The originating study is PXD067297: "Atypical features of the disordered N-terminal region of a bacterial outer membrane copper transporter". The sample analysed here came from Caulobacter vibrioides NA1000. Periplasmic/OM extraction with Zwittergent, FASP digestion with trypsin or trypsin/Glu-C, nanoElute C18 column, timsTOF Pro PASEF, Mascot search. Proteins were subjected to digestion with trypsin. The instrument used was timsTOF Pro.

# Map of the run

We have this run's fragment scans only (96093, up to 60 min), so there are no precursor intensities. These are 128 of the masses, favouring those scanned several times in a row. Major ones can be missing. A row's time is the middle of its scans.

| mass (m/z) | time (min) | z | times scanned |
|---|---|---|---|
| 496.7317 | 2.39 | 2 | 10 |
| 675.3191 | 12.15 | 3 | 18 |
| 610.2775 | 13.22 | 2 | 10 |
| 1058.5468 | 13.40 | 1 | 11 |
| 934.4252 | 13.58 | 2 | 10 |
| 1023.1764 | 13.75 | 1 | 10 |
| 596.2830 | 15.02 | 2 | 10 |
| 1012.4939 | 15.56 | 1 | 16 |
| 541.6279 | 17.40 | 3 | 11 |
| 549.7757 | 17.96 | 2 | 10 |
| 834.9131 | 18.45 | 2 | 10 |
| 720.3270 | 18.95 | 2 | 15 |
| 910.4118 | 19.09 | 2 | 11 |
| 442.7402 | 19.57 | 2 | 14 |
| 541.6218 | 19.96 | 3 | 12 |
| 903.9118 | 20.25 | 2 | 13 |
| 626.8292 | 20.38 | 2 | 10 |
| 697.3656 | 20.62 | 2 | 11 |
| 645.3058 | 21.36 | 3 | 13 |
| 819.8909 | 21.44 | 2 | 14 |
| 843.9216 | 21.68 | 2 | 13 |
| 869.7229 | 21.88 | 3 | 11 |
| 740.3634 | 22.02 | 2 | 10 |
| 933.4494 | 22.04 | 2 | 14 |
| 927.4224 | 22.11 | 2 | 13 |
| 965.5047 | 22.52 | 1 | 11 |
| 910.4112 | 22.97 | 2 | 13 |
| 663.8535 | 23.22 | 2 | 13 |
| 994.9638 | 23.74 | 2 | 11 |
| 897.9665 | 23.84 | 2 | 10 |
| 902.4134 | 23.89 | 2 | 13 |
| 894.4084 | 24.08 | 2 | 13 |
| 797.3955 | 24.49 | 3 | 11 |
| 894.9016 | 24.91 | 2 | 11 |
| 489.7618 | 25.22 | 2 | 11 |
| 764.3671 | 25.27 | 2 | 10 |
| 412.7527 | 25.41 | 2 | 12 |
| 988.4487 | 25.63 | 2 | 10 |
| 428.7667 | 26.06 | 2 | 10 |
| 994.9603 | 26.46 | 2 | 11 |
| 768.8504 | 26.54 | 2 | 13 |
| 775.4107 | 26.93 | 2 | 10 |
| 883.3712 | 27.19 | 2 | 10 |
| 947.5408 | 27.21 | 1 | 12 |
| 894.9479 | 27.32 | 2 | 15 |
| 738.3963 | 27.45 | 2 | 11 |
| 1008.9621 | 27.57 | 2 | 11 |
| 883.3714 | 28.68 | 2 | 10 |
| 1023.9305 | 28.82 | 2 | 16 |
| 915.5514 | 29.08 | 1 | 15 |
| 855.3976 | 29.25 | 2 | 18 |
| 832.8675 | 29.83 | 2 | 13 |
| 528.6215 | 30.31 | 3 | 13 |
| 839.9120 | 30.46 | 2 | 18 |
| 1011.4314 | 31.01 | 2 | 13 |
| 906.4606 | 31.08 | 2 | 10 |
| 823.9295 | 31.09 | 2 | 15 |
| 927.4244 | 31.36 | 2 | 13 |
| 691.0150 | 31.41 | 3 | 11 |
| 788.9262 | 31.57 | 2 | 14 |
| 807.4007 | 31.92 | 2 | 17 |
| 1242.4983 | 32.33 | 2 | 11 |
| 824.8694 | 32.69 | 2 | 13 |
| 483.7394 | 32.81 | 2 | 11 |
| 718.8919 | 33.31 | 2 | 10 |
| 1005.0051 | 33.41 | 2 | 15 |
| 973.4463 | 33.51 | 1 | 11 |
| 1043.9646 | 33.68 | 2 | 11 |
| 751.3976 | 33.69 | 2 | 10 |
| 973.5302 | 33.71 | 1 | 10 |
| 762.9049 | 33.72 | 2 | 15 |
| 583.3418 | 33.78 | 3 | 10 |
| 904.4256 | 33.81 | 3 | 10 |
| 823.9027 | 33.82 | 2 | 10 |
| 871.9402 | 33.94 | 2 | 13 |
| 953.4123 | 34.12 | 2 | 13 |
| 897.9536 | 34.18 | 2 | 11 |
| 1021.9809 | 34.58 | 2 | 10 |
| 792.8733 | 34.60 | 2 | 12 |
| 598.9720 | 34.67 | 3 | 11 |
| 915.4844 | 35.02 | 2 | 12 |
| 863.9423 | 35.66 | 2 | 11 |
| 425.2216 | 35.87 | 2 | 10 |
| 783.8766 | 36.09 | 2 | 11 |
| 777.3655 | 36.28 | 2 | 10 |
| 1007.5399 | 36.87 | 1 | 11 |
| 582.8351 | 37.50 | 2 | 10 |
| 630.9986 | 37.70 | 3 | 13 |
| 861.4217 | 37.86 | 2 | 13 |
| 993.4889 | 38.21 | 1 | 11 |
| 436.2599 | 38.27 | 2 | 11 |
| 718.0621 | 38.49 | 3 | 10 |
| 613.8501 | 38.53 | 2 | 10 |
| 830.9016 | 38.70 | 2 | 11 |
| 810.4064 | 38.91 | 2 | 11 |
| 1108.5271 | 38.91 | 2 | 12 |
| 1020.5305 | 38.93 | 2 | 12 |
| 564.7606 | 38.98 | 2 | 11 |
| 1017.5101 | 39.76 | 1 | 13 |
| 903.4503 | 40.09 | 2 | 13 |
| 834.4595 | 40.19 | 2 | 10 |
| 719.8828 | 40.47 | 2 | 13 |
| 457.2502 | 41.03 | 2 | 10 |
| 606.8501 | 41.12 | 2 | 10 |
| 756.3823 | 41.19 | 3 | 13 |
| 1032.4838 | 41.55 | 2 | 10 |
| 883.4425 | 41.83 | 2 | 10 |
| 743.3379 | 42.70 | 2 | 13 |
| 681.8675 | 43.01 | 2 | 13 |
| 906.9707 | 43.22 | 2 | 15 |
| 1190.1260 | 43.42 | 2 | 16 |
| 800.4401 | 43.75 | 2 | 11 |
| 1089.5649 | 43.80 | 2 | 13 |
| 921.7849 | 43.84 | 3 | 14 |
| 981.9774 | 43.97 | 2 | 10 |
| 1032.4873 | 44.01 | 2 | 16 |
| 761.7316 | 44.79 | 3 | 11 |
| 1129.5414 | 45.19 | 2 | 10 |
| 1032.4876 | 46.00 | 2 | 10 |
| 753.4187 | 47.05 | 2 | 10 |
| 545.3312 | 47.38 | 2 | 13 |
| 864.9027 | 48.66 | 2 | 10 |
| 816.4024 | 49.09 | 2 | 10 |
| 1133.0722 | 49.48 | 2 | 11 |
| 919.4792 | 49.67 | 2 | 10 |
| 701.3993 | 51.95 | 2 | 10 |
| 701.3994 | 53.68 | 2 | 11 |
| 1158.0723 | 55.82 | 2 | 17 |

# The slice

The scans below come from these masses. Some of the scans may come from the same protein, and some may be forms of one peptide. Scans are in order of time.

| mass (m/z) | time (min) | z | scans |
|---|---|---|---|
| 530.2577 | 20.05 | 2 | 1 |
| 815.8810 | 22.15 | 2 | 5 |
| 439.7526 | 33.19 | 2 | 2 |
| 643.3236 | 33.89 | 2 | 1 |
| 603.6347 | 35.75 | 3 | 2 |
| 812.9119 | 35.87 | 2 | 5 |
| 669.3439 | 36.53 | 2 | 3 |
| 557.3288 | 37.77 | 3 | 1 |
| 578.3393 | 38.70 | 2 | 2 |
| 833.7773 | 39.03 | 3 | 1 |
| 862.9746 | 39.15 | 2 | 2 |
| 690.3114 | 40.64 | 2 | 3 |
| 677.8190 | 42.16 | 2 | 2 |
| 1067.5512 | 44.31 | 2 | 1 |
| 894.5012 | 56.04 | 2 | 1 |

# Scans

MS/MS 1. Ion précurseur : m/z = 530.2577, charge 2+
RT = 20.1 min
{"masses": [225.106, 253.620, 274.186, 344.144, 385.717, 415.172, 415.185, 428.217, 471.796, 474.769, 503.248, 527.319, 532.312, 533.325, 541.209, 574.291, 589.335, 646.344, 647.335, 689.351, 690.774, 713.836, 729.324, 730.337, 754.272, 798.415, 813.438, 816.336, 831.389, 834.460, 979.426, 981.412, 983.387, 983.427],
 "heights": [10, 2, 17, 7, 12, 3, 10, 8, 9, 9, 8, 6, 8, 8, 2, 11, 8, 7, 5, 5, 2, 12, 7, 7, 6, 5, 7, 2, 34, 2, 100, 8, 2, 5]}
Plausible peptides:
1. DLDAAANDVR 99%
Labelled peaks: y2+ 274.186, y4+ 503.248, y5+ 574.291, y8+ 831.389, b3+ 344.144, b4+ 415.185

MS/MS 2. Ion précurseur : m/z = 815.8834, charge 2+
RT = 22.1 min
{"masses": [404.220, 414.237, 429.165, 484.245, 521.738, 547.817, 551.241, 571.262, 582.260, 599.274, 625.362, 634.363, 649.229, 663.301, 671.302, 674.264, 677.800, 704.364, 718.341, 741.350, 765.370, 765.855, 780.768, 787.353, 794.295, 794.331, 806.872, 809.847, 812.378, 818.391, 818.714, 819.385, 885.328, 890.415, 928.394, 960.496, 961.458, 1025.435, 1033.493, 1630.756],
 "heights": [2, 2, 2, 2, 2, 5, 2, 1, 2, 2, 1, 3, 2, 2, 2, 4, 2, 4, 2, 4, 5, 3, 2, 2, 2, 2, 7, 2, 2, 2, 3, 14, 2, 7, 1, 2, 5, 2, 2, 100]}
Plausible peptides:
1. TPGLDDAAAN[+0.9840]GGSVDAAK 90%
Labelled peaks: y4+ 404.220, y8+ 704.364, y9+ 819.385, y10+ 890.415, y11+ 961.458, y17++ 765.370, b5+ 484.245, b6+ 599.274, b8+ 741.350, b9+ 812.378, parent-H2O++ 806.872

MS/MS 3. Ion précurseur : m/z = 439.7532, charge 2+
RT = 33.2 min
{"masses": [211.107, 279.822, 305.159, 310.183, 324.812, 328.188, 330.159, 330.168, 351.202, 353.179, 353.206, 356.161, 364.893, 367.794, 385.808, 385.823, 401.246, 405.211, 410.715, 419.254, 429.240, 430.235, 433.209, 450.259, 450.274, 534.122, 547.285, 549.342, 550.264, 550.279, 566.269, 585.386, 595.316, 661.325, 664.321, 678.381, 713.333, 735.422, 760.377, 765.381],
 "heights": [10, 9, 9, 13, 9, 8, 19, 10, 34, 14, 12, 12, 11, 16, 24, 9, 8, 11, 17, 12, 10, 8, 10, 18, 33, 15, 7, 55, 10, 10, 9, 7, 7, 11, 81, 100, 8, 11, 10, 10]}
Plausible peptides:
1. SIEVVFGK 98%
Labelled peaks: y3+ 351.202, y4+ 450.274, y5+ 549.342, y6+ 678.381, b3+ 330.168, b4+ 429.240, int(EVV) 328.188

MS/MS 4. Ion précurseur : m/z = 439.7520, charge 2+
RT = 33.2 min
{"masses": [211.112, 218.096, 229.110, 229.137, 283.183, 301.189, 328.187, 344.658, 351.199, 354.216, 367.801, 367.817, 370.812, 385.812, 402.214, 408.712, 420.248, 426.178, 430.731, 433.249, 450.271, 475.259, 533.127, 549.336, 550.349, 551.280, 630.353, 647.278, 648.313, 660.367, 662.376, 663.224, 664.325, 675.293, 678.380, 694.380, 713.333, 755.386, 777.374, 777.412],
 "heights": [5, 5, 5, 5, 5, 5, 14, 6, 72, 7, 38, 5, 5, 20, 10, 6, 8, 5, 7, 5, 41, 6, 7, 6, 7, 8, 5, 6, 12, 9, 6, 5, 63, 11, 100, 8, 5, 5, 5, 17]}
The same precursor as scan 3 and at about the same time. The peaks in common include that scan's y3+, y4+, y5+ and y6+.
Plausible peptides:
1. SIEVVFGK 99%
Labelled peaks: y3+ 351.199, y4+ 450.271, y5+ 549.336, y6+ 678.380, y4-NH3+ 433.249, y6-H2O+ 660.367, int(EVV) 328.187, int(EVVF) 475.259

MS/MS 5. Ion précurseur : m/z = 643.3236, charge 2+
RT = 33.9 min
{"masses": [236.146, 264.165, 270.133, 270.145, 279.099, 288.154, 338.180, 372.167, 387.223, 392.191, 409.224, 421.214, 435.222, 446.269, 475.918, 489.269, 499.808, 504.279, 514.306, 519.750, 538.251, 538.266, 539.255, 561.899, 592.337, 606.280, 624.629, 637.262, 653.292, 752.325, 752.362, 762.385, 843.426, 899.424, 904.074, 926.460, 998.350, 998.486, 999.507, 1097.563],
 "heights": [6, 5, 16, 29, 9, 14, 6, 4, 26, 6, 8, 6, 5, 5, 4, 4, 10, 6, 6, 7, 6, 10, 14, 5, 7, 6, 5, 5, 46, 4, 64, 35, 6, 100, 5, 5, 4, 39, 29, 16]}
Plausible peptides:
1. STVVFVDEAYR 99%
Labelled peaks: y2+ 338.180, y3+ 409.224, y4+ 538.266, y5+ 653.292, y6+ 752.362, y7+ 899.424, y8+ 998.486, y9+ 1097.563, b3+ 288.154, b4+ 387.223, y3-NH3+ 392.191, b3-H2O+ 270.145

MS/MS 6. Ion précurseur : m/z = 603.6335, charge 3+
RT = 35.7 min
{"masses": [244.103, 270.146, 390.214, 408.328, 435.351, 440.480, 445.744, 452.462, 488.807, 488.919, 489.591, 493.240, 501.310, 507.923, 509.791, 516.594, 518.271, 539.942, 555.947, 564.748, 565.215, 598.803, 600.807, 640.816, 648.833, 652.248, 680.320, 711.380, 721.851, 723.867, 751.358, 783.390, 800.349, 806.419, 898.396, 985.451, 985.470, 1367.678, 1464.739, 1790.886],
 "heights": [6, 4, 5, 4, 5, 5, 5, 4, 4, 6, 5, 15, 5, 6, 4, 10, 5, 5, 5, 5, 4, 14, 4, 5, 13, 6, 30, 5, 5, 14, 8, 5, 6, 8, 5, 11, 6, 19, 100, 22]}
Plausible peptides:
1. GWTPATPIPHAPNYMR 90%
Labelled peaks: y5+ 680.320, y6+ 751.358, y8+ 985.470, y8++ 493.240, y11++ 648.833, y12+ 1367.678, y13+ 1464.739, y13+++ 488.919, y14++ 783.390, y13-H2O++ 723.867, b8-H2O+ 806.419, int(TPA) 270.146

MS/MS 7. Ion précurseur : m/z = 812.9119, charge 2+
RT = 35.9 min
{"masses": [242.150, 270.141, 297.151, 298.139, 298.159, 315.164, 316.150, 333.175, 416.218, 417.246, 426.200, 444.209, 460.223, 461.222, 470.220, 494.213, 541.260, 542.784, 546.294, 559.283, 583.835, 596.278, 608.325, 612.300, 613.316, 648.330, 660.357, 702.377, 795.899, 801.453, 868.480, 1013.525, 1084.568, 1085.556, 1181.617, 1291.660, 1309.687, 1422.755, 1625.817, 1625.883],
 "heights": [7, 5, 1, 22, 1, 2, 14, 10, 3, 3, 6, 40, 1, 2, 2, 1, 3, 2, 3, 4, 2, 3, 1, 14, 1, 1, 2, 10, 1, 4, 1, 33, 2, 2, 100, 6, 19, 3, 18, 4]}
Plausible peptides:
1. DSLQPAPDVGVEELR 99%
Labelled peaks: y3+ 417.246, y4+ 546.294, y6+ 702.377, y7+ 801.453, y9+ 1013.525, y10+ 1084.568, y10++ 542.784, y11+ 1181.617, y12+ 1309.687, y13+ 1422.755, b3+ 316.150, b4+ 444.209, b5+ 541.260, b6+ 612.300, y12-H2O+ 1291.660, b3-H2O+ 298.139, b4-H2O+ 426.200, int(LQ) 242.150

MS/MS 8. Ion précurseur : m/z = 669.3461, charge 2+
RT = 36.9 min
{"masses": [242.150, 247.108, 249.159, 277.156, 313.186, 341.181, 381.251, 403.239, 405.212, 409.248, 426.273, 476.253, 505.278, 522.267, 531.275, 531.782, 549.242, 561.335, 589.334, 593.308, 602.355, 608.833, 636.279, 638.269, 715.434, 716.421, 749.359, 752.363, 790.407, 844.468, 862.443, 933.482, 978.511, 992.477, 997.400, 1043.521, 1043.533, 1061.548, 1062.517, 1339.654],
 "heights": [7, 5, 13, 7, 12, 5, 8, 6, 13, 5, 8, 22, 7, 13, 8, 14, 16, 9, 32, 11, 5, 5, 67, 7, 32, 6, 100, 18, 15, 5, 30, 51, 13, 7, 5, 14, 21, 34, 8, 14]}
Plausible peptides:
1. YIQAIISMENR 99%
Labelled peaks: y4+ 549.242, y5+ 636.279, y6+ 749.359, y7+ 862.443, y8+ 933.482, y9+ 1061.548, y9++ 531.275, b2+ 277.156, b3+ 405.212, b4+ 476.253, b5+ 589.334, y9-H2O+ 1043.533, y9-H2O++ 522.267, a2+ 249.159, a5+ 561.335, int(IQ) 242.150, int(IQA) 313.186, int(IQAI) 426.273

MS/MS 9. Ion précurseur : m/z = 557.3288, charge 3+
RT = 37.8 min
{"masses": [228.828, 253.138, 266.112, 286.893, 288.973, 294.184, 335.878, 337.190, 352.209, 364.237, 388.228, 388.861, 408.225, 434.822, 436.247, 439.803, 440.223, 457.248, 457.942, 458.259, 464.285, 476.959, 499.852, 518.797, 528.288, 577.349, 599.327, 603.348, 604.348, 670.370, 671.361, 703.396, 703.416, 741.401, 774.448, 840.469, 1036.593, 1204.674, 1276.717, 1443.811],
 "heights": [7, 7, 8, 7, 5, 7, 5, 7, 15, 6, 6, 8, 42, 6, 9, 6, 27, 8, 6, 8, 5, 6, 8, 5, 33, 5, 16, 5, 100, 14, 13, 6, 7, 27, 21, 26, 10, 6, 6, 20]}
Plausible peptides:
1. LIPAAPAPVVAAAAPNAR 99%
Labelled peaks: y4+ 457.248, y5+ 528.288, y6+ 599.327, y7+ 670.370, y8+ 741.401, y9+ 840.469, y11+ 1036.593, y11++ 518.797, y13+ 1204.674, y16+ 1443.811, y4-NH3+ 440.223, int(PAAP) 337.190, int(PAAPA) 408.225, int(PAPVV) 464.285

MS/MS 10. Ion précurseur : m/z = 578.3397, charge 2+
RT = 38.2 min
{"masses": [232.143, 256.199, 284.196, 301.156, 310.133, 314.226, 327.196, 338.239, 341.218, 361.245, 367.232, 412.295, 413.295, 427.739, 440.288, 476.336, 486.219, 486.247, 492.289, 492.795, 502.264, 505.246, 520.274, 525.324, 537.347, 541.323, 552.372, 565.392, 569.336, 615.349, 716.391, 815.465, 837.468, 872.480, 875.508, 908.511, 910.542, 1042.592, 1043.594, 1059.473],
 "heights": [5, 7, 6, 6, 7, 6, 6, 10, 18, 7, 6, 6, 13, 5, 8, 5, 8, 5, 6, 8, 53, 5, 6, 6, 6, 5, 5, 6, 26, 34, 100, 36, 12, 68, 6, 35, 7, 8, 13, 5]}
Plausible peptides:
1. LGLGVTIPETR 99%
Labelled peaks: y4+ 502.264, y5+ 615.349, y6+ 716.391, y7+ 815.465, y8+ 872.480, y10+ 1042.592, b3+ 284.196, b4+ 341.218, b5+ 440.288, y8-H2O++ 427.739, a3+ 256.199, a5+ 412.295, parent-H2O++ 569.336

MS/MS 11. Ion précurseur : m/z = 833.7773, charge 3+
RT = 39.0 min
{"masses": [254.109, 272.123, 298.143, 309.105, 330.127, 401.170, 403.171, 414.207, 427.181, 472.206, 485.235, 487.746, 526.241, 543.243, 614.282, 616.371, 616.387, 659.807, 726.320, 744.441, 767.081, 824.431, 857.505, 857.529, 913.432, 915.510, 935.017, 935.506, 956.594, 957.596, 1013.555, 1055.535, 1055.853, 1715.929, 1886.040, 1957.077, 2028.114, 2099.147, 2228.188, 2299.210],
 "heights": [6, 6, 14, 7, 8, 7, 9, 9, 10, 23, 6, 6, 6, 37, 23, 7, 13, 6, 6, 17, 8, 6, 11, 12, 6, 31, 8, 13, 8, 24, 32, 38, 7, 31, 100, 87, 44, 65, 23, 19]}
Plausible peptides:
1. AEAEAAAGITDTTNQVVIGAPFKPK 90%
Labelled peaks: y5+ 616.387, y7+ 744.441, y8+ 857.529, y9+ 956.594, y16+ 1715.929, y18+ 1886.040, y19+ 1957.077, y20+ 2028.114, y21+ 2099.147, y22+ 2228.188, y23+ 2299.210, y23+++ 767.081, b3+ 272.123, b4+ 401.170, b5+ 472.206, b6+ 543.243, b7+ 614.282, y18-NH3++ 935.017, b3-H2O+ 254.109, int(EAE) 330.127

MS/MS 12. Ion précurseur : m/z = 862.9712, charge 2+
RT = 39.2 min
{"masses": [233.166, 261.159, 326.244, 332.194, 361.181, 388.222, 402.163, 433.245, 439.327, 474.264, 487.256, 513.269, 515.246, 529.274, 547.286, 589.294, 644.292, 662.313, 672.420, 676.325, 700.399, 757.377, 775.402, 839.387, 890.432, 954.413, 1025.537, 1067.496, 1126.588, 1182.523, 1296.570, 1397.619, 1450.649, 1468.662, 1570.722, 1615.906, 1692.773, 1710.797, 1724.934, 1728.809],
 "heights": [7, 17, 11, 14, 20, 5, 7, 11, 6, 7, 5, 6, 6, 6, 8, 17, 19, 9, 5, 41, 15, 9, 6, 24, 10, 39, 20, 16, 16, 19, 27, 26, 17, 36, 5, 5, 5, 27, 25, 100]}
Plausible peptides:
1. LLVLC[+57.0215]TPNNPTGNALK 90%
Labelled peaks: y10++ 513.269, y11+ 1126.588, b3+ 326.244, b4+ 439.327, b6+ 700.399, b9+ 1025.537, parent+ 1724.934

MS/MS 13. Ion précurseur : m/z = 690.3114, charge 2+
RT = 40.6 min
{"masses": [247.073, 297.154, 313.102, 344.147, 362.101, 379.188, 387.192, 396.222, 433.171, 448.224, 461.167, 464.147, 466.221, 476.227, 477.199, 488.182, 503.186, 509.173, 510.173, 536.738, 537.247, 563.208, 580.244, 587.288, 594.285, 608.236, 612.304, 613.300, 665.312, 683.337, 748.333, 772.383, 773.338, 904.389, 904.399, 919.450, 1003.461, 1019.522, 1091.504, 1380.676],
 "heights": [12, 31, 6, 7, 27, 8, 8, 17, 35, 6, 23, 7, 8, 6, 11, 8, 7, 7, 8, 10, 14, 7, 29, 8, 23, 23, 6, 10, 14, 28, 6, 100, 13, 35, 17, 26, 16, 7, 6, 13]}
Plausible peptides:
1. MDDVFPAQVSEAA 99%
Labelled peaks: y5+ 476.227, y8+ 772.383, y9+ 919.450, b2+ 247.073, b3+ 362.101, b4+ 461.167, b5+ 608.236, b8+ 904.389, b9+ 1003.461, a4+ 433.171, a5+ 580.244, int(PAQ) 297.154, int(PAQV) 396.222, int(DDVF) 477.199

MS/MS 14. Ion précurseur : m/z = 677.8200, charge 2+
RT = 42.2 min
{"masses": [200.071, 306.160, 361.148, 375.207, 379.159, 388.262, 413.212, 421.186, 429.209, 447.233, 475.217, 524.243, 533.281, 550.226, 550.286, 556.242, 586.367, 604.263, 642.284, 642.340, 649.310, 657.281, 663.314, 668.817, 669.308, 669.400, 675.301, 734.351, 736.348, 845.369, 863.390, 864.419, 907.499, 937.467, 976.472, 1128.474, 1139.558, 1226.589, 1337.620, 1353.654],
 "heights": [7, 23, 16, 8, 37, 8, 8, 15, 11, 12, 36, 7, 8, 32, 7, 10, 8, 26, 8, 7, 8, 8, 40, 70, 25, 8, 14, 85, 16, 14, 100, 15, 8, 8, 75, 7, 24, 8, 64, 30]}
Plausible peptides:
1. QSYIEALEDMR 99%
Labelled peaks: y2+ 306.160, y3+ 421.186, y4+ 550.226, y5+ 663.314, y6+ 734.351, y7+ 863.390, y8+ 976.472, y9+ 1139.558, y10+ 1226.589, b3+ 379.159, y7-H2O+ 845.369, b3-H2O+ 361.148, b4-NH3+ 475.217, b5-NH3+ 604.263, b6-NH3+ 675.301, parent-H2O++ 668.817, parent-NH3++ 669.308

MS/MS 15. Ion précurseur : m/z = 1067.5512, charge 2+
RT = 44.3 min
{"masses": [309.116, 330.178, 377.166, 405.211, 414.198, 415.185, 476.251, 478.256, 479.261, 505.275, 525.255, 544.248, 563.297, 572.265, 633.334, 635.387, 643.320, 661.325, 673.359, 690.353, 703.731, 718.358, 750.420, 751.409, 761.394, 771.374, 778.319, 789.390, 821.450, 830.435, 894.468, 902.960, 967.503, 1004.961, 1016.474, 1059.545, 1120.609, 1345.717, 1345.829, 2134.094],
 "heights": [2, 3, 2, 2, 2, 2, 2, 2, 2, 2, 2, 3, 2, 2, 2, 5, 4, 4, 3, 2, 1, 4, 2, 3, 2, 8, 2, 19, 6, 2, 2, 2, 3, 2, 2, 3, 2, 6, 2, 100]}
Plausible peptides:
1. VTFQGGAGAPEAQVADYALLR 90%
Labelled peaks: y5+ 635.387, y6+ 750.420, y7+ 821.450, y12+ 1345.717, y12++ 673.359, y19++ 967.503, b4+ 476.251, b7+ 661.325, b8+ 718.358, b9+ 789.390, b3-H2O+ 330.178, b7-H2O+ 643.320, b9-H2O+ 771.374, a7+ 633.334, a8+ 690.353, a9+ 761.394, parent+ 2134.094, int(QVAD) 414.198

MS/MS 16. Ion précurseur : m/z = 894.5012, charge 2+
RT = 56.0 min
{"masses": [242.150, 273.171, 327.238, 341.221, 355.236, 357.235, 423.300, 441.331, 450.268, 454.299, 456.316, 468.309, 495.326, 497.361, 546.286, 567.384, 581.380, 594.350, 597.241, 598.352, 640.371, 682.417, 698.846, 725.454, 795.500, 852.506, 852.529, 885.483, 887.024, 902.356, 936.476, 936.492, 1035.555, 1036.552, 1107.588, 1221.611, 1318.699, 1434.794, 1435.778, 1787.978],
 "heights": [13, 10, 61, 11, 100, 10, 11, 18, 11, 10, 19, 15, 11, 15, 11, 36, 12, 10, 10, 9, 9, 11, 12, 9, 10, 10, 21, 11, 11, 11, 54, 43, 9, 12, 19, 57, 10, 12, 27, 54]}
Plausible peptides:
1. LAGILVDAVSETFTVPR 90%
Labelled peaks: y8+ 936.476, y9+ 1035.555, y11+ 1221.611, b3+ 242.150, b4+ 355.236, b5+ 468.309, b6+ 567.384, b7+ 682.417, b9+ 852.529, a4+ 327.238, parent-H2O++ 885.483

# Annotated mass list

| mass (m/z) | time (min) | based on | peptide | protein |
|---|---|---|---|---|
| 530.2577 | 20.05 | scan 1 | DLDAAANDVR | acrB3 |
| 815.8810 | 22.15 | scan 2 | TPGLDDAAAN[+0.9840]GGSVDAAK | rodZ |
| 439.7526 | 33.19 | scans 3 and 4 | SIEVVFGK | Lipoprotein (A0A0H3C7V0) |
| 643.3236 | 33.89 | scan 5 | STVVFVDEAYR | hisC2 |
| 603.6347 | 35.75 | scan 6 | GWTPATPIPHAPNYMR | Chemotaxis protein cheW (A0A0H3C4M8) |
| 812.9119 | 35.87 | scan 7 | DSLQPAPDVGVEELR | Chemotaxis protein cheW (A0A0H3C4M8) |
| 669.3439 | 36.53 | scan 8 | YIQAIISMENR | Chemotaxis protein cheW (A0A0H3C4M8) |
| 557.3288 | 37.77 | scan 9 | LIPAAPAPVVAAAAPNAR | rodZ |
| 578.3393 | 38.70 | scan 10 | LGLGVTIPETR | Chemotaxis protein cheW (A0A0H3C4M8) |
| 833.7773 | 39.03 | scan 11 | AEAEAAAGITDTTNQVVIGAPFKPK | rodZ |
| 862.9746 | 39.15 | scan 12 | LLVLC[+57.0215]TPNNPTGNALK | hisC2 |
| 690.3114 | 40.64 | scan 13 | MDDVFPAQVSEAA | Chemotaxis protein cheW (A0A0H3C4M8) |
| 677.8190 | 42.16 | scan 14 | QSYIEALEDMR | rodZ |
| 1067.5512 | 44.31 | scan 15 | VTFQGGAGAPEAQVADYALLR | Lipoprotein (A0A0H3C7V0) |
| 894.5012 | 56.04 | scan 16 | LAGILVDAVSETFTVPR | Chemotaxis protein cheW (A0A0H3C4M8) |

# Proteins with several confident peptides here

- Scans 2, 9, 11 and 14: 4 peptides of Helix-turn-helix DNA-binding protein RodZ (rodZ, A0A0H3C4V7). These scans cover residues 63-73, 204-221, 228-252 and 337-354 of its 354 residues.
- Scans 3, 4 and 15: 2 peptides of Lipoprotein (CCNA_01344, A0A0H3C7V0). These scans cover residues 60-80 and 145-152 of its 178 residues.
- Scans 5 and 12: 2 peptides of Histidinol-phosphate aminotransferase 2 (hisC2, Q9A5B6). These scans cover residues 174-189 and 203-213 of its 378 residues.
- Scans 6, 7, 8, 10, 13 and 16: 6 peptides of Chemotaxis protein cheW (CCNA_00803, A0A0H3C4M8). These scans cover residues 34-49, 68-78, 90-132 and 139-151 of its 151 residues.